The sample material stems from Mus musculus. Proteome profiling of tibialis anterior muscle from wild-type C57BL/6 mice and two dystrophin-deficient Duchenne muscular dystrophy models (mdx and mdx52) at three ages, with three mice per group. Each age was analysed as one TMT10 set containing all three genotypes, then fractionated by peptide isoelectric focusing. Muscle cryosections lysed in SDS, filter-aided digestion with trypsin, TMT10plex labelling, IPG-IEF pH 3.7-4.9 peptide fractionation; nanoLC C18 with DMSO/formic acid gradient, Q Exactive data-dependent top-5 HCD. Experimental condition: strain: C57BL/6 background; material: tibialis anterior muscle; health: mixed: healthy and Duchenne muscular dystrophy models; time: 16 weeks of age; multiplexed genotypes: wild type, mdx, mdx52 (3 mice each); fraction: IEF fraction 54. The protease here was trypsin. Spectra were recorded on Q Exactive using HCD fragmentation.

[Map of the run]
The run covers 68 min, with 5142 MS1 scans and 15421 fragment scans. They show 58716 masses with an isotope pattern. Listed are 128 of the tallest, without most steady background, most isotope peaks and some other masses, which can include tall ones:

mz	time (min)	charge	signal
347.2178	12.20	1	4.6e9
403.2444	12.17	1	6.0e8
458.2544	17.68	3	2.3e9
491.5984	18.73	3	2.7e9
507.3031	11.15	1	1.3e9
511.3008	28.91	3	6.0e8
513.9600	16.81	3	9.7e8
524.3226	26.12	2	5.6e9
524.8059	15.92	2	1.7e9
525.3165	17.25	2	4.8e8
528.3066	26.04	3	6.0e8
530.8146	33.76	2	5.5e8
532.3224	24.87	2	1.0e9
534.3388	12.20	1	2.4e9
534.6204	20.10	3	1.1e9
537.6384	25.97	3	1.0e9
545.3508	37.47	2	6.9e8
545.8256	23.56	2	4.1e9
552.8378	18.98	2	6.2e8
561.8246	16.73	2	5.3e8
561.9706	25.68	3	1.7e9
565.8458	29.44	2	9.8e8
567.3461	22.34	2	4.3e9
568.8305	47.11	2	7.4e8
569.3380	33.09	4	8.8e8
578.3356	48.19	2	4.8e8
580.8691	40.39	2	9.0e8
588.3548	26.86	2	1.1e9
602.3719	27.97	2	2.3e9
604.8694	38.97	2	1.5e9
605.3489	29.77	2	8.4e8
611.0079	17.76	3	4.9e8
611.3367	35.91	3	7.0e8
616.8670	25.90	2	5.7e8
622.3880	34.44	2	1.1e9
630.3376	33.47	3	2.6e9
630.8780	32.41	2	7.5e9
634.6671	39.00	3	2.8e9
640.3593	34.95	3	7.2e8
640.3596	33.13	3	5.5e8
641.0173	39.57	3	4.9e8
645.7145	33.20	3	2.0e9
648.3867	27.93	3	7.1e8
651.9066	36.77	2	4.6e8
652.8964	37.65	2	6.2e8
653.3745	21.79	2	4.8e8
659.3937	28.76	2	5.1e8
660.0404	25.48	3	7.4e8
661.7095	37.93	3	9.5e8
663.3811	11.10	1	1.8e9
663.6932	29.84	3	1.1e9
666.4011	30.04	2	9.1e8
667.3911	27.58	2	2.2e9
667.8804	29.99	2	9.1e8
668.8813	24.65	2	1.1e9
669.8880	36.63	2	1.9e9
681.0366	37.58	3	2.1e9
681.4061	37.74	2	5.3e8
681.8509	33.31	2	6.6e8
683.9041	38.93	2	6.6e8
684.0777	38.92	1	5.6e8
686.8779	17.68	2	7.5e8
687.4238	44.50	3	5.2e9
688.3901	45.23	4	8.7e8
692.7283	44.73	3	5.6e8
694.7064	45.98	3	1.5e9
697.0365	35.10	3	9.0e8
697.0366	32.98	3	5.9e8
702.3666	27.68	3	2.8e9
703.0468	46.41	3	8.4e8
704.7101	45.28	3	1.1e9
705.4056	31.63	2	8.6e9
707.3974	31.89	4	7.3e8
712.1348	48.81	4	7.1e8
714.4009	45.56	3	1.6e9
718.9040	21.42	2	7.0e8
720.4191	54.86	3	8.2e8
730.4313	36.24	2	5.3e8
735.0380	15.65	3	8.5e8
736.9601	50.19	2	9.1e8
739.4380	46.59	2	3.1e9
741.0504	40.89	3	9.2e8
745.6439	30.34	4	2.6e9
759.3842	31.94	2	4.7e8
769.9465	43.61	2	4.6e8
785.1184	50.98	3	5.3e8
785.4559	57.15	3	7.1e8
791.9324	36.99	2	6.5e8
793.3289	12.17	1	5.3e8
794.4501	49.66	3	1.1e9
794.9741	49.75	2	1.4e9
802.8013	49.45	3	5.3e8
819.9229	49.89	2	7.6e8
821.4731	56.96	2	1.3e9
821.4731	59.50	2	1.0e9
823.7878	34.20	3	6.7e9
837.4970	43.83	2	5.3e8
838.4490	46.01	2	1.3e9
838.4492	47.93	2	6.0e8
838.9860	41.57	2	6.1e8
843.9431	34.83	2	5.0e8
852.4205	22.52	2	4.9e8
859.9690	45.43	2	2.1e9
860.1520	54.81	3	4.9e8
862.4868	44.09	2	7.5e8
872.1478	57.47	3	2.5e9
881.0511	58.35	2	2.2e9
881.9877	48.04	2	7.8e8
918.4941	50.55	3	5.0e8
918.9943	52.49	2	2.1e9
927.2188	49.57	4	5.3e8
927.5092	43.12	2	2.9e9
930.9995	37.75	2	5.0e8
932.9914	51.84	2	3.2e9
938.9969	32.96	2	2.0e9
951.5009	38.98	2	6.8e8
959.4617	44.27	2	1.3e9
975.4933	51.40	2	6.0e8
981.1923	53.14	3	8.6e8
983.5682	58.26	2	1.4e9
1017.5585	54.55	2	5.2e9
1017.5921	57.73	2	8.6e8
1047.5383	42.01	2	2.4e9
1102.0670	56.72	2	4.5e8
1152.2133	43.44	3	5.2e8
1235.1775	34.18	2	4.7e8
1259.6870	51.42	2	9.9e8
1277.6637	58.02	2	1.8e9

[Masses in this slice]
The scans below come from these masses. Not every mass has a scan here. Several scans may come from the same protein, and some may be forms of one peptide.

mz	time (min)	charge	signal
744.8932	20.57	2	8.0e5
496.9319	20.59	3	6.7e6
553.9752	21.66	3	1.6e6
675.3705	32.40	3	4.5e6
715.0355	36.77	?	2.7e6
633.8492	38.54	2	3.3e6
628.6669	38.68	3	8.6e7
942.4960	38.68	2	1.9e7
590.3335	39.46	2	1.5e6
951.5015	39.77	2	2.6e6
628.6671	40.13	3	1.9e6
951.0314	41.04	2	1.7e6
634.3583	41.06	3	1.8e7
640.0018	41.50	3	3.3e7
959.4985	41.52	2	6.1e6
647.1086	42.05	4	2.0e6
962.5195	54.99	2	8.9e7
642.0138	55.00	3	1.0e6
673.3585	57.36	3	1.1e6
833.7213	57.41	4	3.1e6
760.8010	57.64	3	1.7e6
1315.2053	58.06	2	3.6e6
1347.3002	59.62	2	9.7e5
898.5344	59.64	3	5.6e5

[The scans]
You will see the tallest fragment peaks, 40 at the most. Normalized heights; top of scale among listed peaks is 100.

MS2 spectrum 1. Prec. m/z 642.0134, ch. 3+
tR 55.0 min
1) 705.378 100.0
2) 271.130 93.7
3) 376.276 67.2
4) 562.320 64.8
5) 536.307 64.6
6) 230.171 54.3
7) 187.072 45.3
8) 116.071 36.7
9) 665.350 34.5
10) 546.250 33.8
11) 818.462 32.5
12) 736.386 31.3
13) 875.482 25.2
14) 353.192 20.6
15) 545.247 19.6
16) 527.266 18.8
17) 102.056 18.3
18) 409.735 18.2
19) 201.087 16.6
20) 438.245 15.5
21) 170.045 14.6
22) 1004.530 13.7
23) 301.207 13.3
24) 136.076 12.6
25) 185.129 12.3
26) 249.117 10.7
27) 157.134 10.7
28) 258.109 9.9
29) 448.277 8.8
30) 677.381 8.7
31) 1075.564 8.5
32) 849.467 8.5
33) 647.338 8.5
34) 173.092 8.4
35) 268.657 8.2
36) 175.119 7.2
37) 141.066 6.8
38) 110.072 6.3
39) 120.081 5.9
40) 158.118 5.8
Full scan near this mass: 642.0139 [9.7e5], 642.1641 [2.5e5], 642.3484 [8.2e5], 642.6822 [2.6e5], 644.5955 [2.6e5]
Peak identities: 376.276 is y1+ +K(tmt); 536.307 is y2+ +C(cam); 268.657 is y2++; 665.350 is y3+ +E; 736.386 is y4+ +A; 849.467 is y5+ +L; 301.207 is b1+ +(tmt)-A; 448.277 is b2+ +F; 562.320 is b3+ +N; 705.378 is b4+ +E(me); 818.462 is b5+ +L; 875.482 is b6+ +G; 1004.530 is b7+ +E; 1075.564 is b8+ +A; 647.338 is y3-H2O+; 677.381 is a4+; 157.134 is int AL-CO; 173.092 is int EA-CO; 185.129 is int AL; 187.072 is int GE; 201.087 is int EA; 258.109 is int NE(me); 102.056 is immonium E; 120.081 is immonium F; 230.171 is cleaved tag
Top hit: (tmt)-AFNE(me)LGEALAEC(cam)K(tmt)
Reliability: highly likely
Also possible: none close
Protein: Myosin-binding protein C, fast-type (Mybpc2, Q5XKE0)

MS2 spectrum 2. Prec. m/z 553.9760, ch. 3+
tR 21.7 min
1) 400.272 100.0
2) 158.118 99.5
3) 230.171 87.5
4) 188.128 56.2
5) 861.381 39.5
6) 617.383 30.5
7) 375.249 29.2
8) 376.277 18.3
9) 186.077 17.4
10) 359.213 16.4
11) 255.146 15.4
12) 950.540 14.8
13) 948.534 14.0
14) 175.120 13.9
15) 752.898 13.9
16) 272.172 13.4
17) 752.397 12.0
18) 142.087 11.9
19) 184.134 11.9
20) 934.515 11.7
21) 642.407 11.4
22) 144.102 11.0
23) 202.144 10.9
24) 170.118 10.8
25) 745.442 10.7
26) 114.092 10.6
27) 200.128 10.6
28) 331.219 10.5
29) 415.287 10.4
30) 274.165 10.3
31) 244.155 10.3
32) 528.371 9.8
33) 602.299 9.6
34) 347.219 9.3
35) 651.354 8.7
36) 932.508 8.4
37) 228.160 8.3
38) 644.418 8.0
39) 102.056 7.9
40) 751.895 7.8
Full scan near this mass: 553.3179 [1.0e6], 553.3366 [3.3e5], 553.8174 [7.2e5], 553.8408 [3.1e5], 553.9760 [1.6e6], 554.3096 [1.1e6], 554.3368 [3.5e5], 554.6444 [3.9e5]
Peak identities: 175.120 is y1+ +R; 272.172 is y2+ +P; 400.272 is y5++ +LGK(tmt); 651.354 is y11++; 359.213 is b1+ +(tmt)-E; 602.299 is b4+ +GGE; 861.381 is b7+ +GSD; 255.146 is y2-NH3+; 331.219 is a1+; 528.371 is int LGK(tmt); 102.056 is immonium E; 230.171 is cleaved tag
Top hit: (tmt)-EGGEGSDLGK(tmt)PR
Reliability: highly likely
Also possible: none close
Protein: Centrosomal protein of 131 kDa (Cep131, Q62036)

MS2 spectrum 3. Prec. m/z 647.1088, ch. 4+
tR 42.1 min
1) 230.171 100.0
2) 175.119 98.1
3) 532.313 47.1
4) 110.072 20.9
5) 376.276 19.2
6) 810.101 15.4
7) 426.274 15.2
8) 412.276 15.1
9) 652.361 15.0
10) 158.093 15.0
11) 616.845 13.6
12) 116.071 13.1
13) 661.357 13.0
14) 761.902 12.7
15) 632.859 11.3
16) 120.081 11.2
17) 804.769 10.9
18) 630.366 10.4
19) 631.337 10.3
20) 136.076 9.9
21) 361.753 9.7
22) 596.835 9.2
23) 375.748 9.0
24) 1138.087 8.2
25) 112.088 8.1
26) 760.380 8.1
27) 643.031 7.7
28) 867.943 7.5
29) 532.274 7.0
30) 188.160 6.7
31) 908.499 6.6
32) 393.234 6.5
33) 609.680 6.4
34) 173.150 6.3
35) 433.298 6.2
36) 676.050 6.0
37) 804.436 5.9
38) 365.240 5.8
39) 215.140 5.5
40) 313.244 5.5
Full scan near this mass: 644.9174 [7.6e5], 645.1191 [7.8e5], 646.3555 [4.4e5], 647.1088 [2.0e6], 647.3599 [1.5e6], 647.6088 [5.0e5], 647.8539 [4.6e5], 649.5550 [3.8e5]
Peak identities: 175.119 is y1+ +R; 532.274 is y4+ +E(me)VD; 631.337 is y5+ +V; 760.380 is y6+ +E; 632.859 is y8++ +FK(tmt); 761.902 is y10++ +EE; 867.943 is y12++ +PD; 393.234 is b1+ +(tmt)-Y; 375.748 is b2++ +K(tmt); 426.274 is b3++ +T; 532.313 is b5++ +PD; 596.835 is b6++ +E; 661.357 is b7++ +E; 652.361 is b10+++ +FK(tmt)E; 804.436 is b14+++; 158.093 is y1-NH3+; 365.240 is a1+; 112.088 is immonium R-NH3; 120.081 is immonium F; 136.076 is immonium Y; 230.171 is cleaved tag; 804.769 is b14+++ iso1
Top hit: (tmt)-YK(tmt)TPDEEFK(tmt)EVE(me)VDR
Reliability: more likely than not
Also possible: (tmt)-YK(tmt)TPDEEFK(tmt)EVEVD(me)R (less likely)
Too few site-determining ions to place the modification firmly.
Protein: Collagen alpha-1(XII) chain (Col12a1, Q60847)

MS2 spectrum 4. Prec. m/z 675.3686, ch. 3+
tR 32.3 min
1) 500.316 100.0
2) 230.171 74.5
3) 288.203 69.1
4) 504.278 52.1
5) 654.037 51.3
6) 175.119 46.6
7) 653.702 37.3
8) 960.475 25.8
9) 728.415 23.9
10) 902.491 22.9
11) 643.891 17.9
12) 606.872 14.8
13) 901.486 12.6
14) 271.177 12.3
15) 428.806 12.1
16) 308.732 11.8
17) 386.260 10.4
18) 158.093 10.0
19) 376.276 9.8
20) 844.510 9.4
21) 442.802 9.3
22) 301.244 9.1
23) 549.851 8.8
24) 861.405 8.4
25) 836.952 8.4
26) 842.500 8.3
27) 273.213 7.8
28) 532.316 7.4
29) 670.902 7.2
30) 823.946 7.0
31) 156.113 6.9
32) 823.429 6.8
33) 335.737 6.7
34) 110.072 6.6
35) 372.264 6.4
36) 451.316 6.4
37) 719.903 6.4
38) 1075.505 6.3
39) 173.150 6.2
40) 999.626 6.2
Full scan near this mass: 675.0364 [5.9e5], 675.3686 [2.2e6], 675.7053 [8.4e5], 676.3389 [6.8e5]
Peak identities: 175.119 is y1+ +R; 288.203 is y2+ +L; 504.278 is y4+ +SE; 861.405 is y7+ +NQD; 960.475 is y8+ +V; 1075.505 is y9+ +D; 823.946 is y12++ +K(tmt)TL; 532.316 is b5++; 158.093 is y1-NH3+; 271.177 is y2-NH3+; 999.626 is b5-CH4SO+; 653.702 is p-CH4SO+++; 230.171 is cleaved tag; 654.037 is p-CH4SO+++ iso1
Top hit: (tmt)-M(ox)K(tmt)TLDVNQDSELR as its M+1 isotope
Reliability: almost certain
Also possible: none close
Protein: Protein S100-A13 (S100a13, P97352)

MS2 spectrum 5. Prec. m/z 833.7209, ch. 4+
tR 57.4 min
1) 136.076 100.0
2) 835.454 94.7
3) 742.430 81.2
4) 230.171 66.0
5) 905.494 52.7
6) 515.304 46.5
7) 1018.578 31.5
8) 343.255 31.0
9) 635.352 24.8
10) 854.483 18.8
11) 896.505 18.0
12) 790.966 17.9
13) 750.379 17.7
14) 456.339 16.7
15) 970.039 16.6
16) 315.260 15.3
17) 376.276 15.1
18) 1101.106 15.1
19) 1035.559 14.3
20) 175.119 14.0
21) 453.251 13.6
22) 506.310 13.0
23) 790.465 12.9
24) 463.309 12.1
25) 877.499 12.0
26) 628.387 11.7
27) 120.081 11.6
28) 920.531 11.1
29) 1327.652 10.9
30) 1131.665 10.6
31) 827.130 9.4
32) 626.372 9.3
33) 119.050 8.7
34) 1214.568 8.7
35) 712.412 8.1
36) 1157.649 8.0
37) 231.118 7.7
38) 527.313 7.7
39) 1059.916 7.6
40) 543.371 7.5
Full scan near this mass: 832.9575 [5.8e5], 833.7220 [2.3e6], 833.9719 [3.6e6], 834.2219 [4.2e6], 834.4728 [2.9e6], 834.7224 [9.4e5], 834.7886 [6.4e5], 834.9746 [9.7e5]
Peak identities: 376.276 is y1+ +K(tmt); 463.309 is y2+ +S; 626.372 is y3+ +Y; 854.483 is y5+ +EV; 712.412 is y8++ +PK(tmt)D; 790.465 is y9++ +R; 527.313 is y9+++; 896.505 is y11++ +PD; 970.039 is y12++ +F; 1101.106 is y14++ +YV; 1157.649 is y15++ +I; 343.255 is b1+ +(tmt)-L; 515.304 is b3+ +GD; 628.387 is b4+ +L; 742.430 is b5+ +N; 905.494 is b6+ +Y; 1018.578 is b7+ +L; 1131.665 is b8+ +I; 315.260 is a1+; 877.499 is a6+; 120.081 is immonium F; 136.076 is immonium Y; 230.171 is cleaved tag; 790.966 is y9++ iso1
Top hit: (tmt)-LGDLNYLIYVFPDRPK(tmt)DEVYSK(tmt)
Reliability: almost certain
Also possible: none close
Protein: Signal transducer and activator of transcription 5B (Stat5b, P42232)

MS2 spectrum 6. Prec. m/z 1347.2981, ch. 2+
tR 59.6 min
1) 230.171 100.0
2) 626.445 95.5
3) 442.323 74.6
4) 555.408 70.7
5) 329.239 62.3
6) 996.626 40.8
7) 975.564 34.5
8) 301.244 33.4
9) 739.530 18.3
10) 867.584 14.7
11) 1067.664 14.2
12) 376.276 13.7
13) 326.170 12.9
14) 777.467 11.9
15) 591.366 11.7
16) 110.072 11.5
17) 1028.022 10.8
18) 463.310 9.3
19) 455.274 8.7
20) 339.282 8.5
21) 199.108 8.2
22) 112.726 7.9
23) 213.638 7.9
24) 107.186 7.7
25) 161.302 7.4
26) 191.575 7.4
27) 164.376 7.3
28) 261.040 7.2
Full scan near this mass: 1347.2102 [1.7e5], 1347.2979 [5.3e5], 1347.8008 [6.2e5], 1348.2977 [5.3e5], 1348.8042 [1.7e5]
Peak identities: 376.276 is y1+ +K(tmt); 463.310 is y2+ +S; 591.366 is y3+ +Q; 777.467 is y5+ +SV; 975.564 is y7+ +PT; 329.239 is b1+ +(tmt)-V; 442.323 is b2+ +L; 555.408 is b3+ +L; 626.445 is b4+ +A; 739.530 is b5+ +L; 867.584 is b6+ +Q; 996.626 is b7+ +E; 1067.664 is b8+ +A; 301.244 is a1+; 199.108 is int PT; 326.170 is int VPE; 230.171 is cleaved tag
Top hit: (tmt)-VLLALQEAVPEVVQPTSVQSK(tmt)
Reliability: almost certain
Also possible: none close
Protein: Probable ATP-dependent RNA helicase DDX28 (Ddx28, Q9CWT6)

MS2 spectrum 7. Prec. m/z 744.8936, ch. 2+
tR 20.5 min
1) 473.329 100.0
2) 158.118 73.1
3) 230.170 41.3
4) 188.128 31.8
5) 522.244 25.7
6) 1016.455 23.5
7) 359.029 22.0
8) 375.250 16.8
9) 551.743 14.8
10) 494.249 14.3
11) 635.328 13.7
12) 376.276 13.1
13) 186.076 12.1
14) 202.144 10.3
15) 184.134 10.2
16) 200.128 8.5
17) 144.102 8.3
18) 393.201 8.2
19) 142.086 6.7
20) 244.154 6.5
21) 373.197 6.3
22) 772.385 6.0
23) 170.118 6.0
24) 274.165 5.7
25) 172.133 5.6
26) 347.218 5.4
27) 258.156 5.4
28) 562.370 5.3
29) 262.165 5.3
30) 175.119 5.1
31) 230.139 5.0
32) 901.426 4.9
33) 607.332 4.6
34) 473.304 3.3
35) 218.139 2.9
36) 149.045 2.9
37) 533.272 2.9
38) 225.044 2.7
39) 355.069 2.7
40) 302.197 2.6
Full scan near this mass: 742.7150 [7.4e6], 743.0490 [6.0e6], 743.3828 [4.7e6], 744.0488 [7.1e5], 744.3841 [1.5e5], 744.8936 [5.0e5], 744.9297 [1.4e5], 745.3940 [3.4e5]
Peak identities: 376.276 is y1+ +K(tmt); 473.329 is y2+ +P; 393.201 is b1+ +(tmt)-M(diox); 522.244 is b2+ +E; 635.328 is b3+ +I; 772.385 is b4+ +H; 901.426 is b5+ +E; 1016.455 is b6+ +D; 494.249 is a2+; 607.332 is a3+; 230.170 is cleaved tag
Top hit: (tmt)-M(diox)EIHEDPK(tmt)
Reliability: highly likely
Also possible: none close
Protein: Myosin-binding protein C, fast-type (Mybpc2, Q5XKE0)

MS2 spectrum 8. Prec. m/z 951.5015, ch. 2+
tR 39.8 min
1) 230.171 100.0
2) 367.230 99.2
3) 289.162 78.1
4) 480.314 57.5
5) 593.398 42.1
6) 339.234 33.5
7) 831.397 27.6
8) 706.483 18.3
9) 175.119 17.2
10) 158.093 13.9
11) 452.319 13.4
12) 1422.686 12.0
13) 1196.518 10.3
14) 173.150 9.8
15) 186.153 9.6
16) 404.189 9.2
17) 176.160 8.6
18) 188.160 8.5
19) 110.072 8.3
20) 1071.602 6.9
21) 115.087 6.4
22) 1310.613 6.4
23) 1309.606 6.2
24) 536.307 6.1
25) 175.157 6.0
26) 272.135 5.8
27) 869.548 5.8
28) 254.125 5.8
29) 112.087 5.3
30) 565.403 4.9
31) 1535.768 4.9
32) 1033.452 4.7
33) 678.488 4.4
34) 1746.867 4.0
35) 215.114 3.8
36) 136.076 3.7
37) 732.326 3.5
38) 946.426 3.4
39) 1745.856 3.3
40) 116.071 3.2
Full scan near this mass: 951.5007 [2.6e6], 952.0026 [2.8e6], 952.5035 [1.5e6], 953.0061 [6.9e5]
Peak identities: 175.119 is y1+ +R; 289.162 is y3+ +GG; 404.189 is y4+ +D; 732.326 is y7+ +AQE; 831.397 is y8+ +V; 946.426 is y9+ +D; 1033.452 is y10+ +S; 1196.518 is y11+ +Y; 1309.606 is y12+ +I; 1422.686 is y13+ +L; 1535.768 is y14+ +I; 367.230 is b1+ +(tmt)-H; 480.314 is b2+ +I; 593.398 is b3+ +L; 706.483 is b4+ +I; 869.548 is b5+ +Y; 1071.602 is b7+ +SD; 536.307 is b7++; 158.093 is y1-NH3+; 215.114 is y2-NH3+; 272.135 is y3-NH3+; 339.234 is a1+; 452.319 is a2+; 565.403 is a3+; 678.488 is a4+; 110.072 is immonium H; 112.087 is immonium R-NH3; 136.076 is immonium Y; 230.171 is cleaved tag; 1310.613 is y12+ iso1
Top hit: (tmt)-HILIYSDVAQEDGGR
Reliability: almost certain
Also possible: none close
Protein: Myosin-binding protein C, fast-type (Mybpc2, Q5XKE0)

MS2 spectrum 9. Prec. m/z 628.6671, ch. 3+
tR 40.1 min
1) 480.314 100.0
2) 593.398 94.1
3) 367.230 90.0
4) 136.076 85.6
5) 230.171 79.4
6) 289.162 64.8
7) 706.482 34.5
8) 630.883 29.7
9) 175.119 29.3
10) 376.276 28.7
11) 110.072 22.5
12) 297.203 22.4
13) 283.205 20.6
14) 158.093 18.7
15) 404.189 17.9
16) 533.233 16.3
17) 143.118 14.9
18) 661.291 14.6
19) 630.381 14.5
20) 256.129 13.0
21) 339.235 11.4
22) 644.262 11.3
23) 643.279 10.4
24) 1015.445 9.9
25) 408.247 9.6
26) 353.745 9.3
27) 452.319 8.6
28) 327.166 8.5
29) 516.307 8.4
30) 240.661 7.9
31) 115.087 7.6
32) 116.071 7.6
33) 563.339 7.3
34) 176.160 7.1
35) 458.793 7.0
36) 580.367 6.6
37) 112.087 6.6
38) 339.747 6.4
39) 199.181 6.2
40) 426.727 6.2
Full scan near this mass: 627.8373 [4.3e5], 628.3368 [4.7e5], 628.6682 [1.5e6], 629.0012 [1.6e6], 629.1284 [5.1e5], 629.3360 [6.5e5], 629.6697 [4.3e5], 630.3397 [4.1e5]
Peak identities: nothing assigned
Top hit: not identified

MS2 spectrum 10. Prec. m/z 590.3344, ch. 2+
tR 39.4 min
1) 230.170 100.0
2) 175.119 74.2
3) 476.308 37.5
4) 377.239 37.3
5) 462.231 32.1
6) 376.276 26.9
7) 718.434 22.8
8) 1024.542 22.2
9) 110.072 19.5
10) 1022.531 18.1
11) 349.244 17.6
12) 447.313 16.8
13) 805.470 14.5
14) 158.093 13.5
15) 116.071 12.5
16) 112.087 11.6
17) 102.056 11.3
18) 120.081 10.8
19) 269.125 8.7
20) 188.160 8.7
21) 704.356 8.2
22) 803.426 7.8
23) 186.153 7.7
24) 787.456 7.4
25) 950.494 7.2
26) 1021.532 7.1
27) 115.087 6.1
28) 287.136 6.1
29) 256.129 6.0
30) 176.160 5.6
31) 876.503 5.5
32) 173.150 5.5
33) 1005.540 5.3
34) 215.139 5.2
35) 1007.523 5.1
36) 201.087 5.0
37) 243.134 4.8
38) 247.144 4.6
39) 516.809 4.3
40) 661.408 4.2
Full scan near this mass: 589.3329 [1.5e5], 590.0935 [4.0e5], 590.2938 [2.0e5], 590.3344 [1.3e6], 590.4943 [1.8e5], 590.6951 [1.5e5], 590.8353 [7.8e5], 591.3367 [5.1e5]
Peak identities: 175.119 is y1+ +R; 462.231 is y4+ +SAE; 704.356 is y6+ +IE; 803.426 is y7+ +V; 377.239 is b1+ +(tmt)-F; 476.308 is b2+ +V; 718.434 is b4+ +IE; 805.470 is b5+ +S; 876.503 is b6+ +A; 1005.540 is b7+ +E; 158.093 is y1-NH3+; 287.136 is y2-NH3+; 787.456 is b5-H2O+; 349.244 is a1+; 201.087 is int AE; 215.139 is int IE-CO; 243.134 is int IE; 102.056 is immonium E; 112.087 is immonium R-NH3; 120.081 is immonium F; 230.170 is cleaved tag
Top hit: (tmt)-FVIESAER
Reliability: almost certain
Also possible: none close
Protein: Myosin-binding protein C, fast-type (Mybpc2, Q5XKE0)

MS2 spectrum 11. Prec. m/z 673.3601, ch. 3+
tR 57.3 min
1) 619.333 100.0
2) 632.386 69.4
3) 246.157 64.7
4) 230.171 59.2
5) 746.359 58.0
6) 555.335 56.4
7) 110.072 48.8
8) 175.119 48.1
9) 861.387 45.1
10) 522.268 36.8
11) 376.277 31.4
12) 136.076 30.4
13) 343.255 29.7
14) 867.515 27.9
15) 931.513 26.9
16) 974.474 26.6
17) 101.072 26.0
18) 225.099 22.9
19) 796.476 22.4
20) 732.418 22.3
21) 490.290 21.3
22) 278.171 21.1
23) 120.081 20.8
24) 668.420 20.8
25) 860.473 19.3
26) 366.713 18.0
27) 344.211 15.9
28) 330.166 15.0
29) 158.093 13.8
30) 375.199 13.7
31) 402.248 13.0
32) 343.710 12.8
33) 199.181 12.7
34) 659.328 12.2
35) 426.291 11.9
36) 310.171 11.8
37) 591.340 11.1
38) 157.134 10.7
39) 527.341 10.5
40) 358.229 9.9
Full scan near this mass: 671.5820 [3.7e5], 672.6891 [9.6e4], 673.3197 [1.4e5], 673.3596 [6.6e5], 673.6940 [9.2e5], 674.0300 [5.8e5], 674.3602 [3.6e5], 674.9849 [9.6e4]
Peak identities: 175.119 is y1+ +R; 246.157 is y2+ +A; 375.199 is y3+ +E; 522.268 is y4+ +F; 659.328 is y5+ +H; 330.166 is y5++; 746.359 is y6+ +S; 861.387 is y7+ +D; 974.474 is y8+ +I; 343.255 is b1+ +(tmt)-L; 490.290 is b2+ +M(ox); 619.333 is b3+ +E; 732.418 is b4+ +L; 860.473 is b5+ +Q; 931.513 is b6+ +A; 158.093 is y1-NH3+; 426.291 is b2-CH4SO+; 555.335 is b3-CH4SO+; 668.420 is b4-CH4SO+; 796.476 is b5-CH4SO+; 867.515 is b6-CH4SO+; 591.340 is a3+; 225.099 is int SH; 101.072 is immonium Q; 110.072 is immonium H; 120.081 is immonium F; 230.171 is cleaved tag
Top hit: (tmt)-LM(ox)ELQALIDSHFEAR
Reliability: almost certain
Also possible: none close
Protein: Troponin T, fast skeletal muscle (Tnnt3, Q9QZ47)

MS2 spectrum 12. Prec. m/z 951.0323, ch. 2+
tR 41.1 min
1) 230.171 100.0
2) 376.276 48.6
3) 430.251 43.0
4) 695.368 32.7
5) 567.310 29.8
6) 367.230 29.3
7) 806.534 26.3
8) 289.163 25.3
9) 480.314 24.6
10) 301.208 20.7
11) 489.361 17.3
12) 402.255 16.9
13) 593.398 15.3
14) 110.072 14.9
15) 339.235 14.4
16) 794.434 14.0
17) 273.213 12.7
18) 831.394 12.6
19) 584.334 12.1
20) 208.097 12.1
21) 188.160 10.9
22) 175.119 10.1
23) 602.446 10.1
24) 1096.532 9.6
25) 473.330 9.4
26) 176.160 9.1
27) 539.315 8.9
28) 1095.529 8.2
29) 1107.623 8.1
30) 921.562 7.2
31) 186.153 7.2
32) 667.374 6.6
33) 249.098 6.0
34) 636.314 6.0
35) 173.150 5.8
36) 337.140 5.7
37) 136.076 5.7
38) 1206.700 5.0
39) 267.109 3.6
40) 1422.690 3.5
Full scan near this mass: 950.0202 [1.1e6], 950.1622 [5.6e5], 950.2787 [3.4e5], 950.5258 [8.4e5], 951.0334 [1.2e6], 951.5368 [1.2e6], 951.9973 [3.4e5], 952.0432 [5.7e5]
Peak identities: 376.276 is y1+ +K(tmt); 489.361 is y2+ +L; 602.446 is y3+ +L; 806.534 is y5+ +GF; 921.562 is y6+ +D; 1107.623 is y8+ +GE; 1206.700 is y9+ +V; 301.208 is b1+ +(tmt)-A; 430.251 is b2+ +E; 567.310 is b3+ +H; 695.368 is b4+ +Q; 794.434 is b5+ +V; 1095.529 is b8+ +GED; 273.213 is a1+; 402.255 is a2+; 539.315 is a3+; 667.374 is a4+; 249.098 is int EH-H2O; 267.109 is int EH; 110.072 is immonium H; 230.171 is cleaved tag; 1096.532 is b8+ iso1
Top hit: (tmt)-AEHQVGEDGFLLK(tmt)
Reliability: almost certain
Also possible: none close
Protein: Signal transducer and activator of transcription 5B (Stat5b, P42232) (or a close relative)

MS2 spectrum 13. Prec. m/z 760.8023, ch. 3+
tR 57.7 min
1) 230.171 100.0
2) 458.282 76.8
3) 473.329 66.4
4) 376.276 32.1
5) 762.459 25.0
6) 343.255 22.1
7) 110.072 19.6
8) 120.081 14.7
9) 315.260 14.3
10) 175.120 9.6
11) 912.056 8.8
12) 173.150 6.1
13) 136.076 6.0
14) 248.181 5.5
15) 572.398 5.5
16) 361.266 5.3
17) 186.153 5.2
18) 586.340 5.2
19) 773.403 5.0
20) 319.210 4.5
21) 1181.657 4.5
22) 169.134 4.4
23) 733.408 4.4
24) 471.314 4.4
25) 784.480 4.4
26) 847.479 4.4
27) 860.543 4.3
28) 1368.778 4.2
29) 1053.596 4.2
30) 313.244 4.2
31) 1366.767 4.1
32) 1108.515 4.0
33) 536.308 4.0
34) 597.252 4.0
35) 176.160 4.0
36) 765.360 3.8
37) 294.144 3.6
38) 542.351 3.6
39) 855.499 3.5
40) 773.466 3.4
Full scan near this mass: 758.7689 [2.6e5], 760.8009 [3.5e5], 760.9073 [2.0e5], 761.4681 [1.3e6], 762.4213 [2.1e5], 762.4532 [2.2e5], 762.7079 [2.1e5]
Peak identities: 376.276 is y1+ +K(tmt); 473.329 is y2+ +P; 572.398 is y3+ +V; 912.056 is y11++; 343.255 is b1+ +(tmt)-L; 458.282 is b2+ +N(deam); 847.479 is b5+ +FLE; 773.466 is b9++; 315.260 is a1+; 120.081 is immonium F; 136.076 is immonium Y; 230.171 is cleaved tag
Top hit: (tmt)-LN(deam)FLEIK(tmt)VEYVPK(tmt)
Reliability: almost certain
Also possible: none close
Protein: Myosin-binding protein C, fast-type (Mybpc2, Q5XKE0)

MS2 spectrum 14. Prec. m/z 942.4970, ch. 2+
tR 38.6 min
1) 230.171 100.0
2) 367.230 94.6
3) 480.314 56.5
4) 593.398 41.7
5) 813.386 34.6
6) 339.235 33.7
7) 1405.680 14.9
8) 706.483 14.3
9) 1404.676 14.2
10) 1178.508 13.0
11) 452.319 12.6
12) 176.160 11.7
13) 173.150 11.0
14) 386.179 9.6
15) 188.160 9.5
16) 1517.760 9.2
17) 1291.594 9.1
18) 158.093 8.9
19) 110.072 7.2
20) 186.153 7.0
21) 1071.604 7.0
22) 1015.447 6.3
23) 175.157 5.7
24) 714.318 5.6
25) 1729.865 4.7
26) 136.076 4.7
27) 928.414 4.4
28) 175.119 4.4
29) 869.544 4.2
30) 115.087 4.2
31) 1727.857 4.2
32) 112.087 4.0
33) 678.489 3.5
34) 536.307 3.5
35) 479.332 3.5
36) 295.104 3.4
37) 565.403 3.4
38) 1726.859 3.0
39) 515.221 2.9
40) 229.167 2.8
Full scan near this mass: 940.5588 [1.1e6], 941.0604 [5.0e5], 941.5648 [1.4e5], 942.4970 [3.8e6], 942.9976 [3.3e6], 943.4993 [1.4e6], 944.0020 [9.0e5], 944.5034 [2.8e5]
Relative to scan 8, the neutral mass is about 18.01 Da lighter. Recurring here: scan 8's b1+, b2+, b3+, b4+, b5+, b7+, b7++ and y1+. Shifted by that mass: scan 8's y4+ to 386.179, y7+ to 714.318, y8+ to 813.386, y9+ to 928.414, y10+ to 1015.447.
Peak identities: 175.119 is y1+ +R; 386.179 is y4+ +D(-h2o)GG; 515.221 is y5+ +E; 714.318 is y7+ +AQ; 813.386 is y8+ +V; 928.414 is y9+ +D; 1015.447 is y10+ +S; 1178.508 is y11+ +Y; 1291.594 is y12+ +I; 1404.676 is y13+ +L; 1517.760 is y14+ +I; 367.230 is b1+ +(tmt)-H; 480.314 is b2+ +I; 593.398 is b3+ +L; 706.483 is b4+ +I; 869.544 is b5+ +Y; 1071.604 is b7+ +SD; 536.307 is b7++; 158.093 is y1-NH3+; 339.235 is a1+; 452.319 is a2+; 565.403 is a3+; 678.489 is a4+; 110.072 is immonium H; 112.087 is immonium R-NH3; 136.076 is immonium Y; 230.171 is cleaved tag; 1405.680 is y13+ iso1
Top hit: (tmt)-HILIYSDVAQED(-h2o)GGR
Reliability: highly likely
Also possible: none close
Protein: Myosin-binding protein C, fast-type (Mybpc2, Q5XKE0)

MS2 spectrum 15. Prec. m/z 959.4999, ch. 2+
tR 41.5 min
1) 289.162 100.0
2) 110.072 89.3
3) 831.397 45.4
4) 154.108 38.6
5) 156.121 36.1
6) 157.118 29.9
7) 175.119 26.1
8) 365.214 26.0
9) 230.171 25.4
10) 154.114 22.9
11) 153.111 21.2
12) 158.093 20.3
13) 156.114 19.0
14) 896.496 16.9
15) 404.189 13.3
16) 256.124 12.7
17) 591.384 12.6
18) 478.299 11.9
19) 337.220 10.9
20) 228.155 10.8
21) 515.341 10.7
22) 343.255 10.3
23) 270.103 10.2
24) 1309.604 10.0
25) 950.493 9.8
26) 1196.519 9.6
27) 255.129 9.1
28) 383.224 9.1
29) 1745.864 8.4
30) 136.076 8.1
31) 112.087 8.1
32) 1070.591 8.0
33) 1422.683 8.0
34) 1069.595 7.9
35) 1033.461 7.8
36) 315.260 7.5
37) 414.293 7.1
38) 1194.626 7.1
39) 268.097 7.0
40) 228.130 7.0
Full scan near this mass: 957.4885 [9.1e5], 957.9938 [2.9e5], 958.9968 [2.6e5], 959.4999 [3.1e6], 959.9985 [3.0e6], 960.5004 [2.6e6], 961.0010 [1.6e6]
Against scan 8, the neutral mass is about 16.00 Da heavier. The peaks in common include that scan's y1+, y3+, y4+, y8+, y10+, y11+, y12+ and y13+. Shifted by that mass: that scan's b1+ to 383.224.
Peak identities: 175.119 is y1+ +R; 289.162 is y3+ +GG; 404.189 is y4+ +D; 831.397 is y8+; 1033.461 is y10+ +SD; 1196.519 is y11+ +Y; 1309.604 is y12+ +I; 1422.683 is y13+ +L; 383.224 is b1+ +(tmt)-H(ox); 158.093 is y1-NH3+; 478.299 is b2-H2O+; 591.384 is b3-H2O+; 1069.595 is b7-H2O+; 950.493 is p-H2O++; 110.072 is immonium H; 112.087 is immonium R-NH3; 136.076 is immonium Y; 230.171 is cleaved tag; 1070.591 is b7-H2O+ iso1
Top hit: (tmt)-H(ox)ILIYSDVAQEDGGR
Reliability: highly likely
Also possible: none close
Protein: Myosin-binding protein C, fast-type (Mybpc2, Q5XKE0)

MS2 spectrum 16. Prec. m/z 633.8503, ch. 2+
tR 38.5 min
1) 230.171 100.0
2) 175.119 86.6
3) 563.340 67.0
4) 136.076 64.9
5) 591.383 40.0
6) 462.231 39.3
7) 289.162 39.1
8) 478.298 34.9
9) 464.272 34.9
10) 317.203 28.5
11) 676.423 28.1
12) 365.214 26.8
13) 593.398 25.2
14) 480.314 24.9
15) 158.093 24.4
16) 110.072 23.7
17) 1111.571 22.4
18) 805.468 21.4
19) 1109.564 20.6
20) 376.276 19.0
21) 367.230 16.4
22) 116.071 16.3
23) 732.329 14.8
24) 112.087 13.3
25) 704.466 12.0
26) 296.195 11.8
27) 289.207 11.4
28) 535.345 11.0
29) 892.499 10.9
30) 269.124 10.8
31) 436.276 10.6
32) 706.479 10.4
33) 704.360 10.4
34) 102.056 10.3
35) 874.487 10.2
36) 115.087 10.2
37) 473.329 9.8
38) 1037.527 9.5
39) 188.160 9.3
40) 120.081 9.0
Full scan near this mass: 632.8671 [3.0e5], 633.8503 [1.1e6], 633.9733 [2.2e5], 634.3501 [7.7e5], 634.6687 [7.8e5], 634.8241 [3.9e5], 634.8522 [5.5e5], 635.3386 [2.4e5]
Against scan 10, this peptide measures about 87.03 Da heavier. The peaks in common include scan 10's y1+, y4+ and y6+. Moved by the same mass: that scan's b1+ to 464.272 (b2+ here), b2+ to 563.340 (b3+ here), b4+ to 805.468 (b5+ here), b5+ to 892.499 (b6+ here).
Peak identities: 175.119 is y1+ +R; 462.231 is y4+ +SAE; 704.360 is y6+ +IE; 317.203 is b1+ +(tmt)-S; 464.272 is b2+ +F; 563.340 is b3+ +V; 676.423 is b4+ +I; 805.468 is b5+ +E; 892.499 is b6+ +S; 158.093 is y1-NH3+; 874.487 is b6-H2O+; 289.207 is a1+; 436.276 is a2+; 535.345 is a3+; 102.056 is immonium E; 112.087 is immonium R-NH3; 120.081 is immonium F; 230.171 is cleaved tag
Top hit: (tmt)-SFVIESAER
Reliability: almost certain
Also possible: none close
Protein: Myosin-binding protein C, fast-type (Mybpc2, Q5XKE0)

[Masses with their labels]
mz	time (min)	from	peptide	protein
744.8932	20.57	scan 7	(tmt)-M(diox)EIHEDPK(tmt)	Mybpc2
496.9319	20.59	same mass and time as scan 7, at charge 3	(tmt)-M(diox)EIHEDPK(tmt)	Mybpc2
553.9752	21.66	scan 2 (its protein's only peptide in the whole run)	(tmt)-EGGEGSDLGK(tmt)PR	Cep131 (rests on one peptide)
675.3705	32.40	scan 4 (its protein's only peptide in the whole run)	(tmt)-M(ox)K(tmt)TLDVNQDSELR as its M+1 isotope	S100a13 (rests on one peptide)
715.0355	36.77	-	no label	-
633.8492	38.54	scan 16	(tmt)-SFVIESAER	Mybpc2
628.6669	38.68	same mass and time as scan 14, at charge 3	(tmt)-HILIYSDVAQED(-h2o)GGR	Mybpc2
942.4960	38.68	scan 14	(tmt)-HILIYSDVAQED(-h2o)GGR	Mybpc2
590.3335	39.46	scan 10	(tmt)-FVIESAER	Mybpc2
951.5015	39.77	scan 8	(tmt)-HILIYSDVAQEDGGR	Mybpc2
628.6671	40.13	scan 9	no label	-
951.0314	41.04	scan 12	(tmt)-AEHQVGEDGFLLK(tmt)	Stat5b (or a close relative)
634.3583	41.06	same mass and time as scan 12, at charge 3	(tmt)-AEHQVGEDGFLLK(tmt)	Stat5b (or a close relative)
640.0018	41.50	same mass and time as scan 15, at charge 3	(tmt)-H(ox)ILIYSDVAQEDGGR	Mybpc2
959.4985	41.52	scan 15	(tmt)-H(ox)ILIYSDVAQEDGGR	Mybpc2
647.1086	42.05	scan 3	(tmt)-YK(tmt)TPDEEFK(tmt)EVE(me)VDR (site uncertain)	Col12a1
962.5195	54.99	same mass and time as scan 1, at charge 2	(tmt)-AFNE(me)LGEALAEC(cam)K(tmt)	Mybpc2
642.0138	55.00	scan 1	(tmt)-AFNE(me)LGEALAEC(cam)K(tmt)	Mybpc2
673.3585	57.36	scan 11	(tmt)-LM(ox)ELQALIDSHFEAR	Tnnt3
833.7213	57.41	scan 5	(tmt)-LGDLNYLIYVFPDRPK(tmt)DEVYSK(tmt)	Stat5b
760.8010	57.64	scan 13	(tmt)-LN(deam)FLEIK(tmt)VEYVPK(tmt)	Mybpc2
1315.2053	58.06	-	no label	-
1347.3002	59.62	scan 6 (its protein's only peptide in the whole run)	(tmt)-VLLALQEAVPEVVQPTSVQSK(tmt)	Ddx28 (rests on one peptide)
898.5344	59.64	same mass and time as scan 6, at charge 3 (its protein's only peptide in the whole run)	(tmt)-VLLALQEAVPEVVQPTSVQSK(tmt)	Ddx28 (rests on one peptide)

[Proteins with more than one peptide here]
- Scans 1, 7, 8, 10, 13, 14, 15 and 16: 6 peptides of Myosin-binding protein C, fast-type (Mybpc2, Q5XKE0). These scans cover residues 399-413, 518-530, 597-605, 1081-1088 and 1117-1129 of its 1136 residues.
- Scans 5 and 12: 2 peptides of Signal transducer and activator of transcription 5B (Stat5b, P42232). These scans cover residues 72-84 and 660-681 of its 786 residues. 1 of the peptides could also come from a close relative.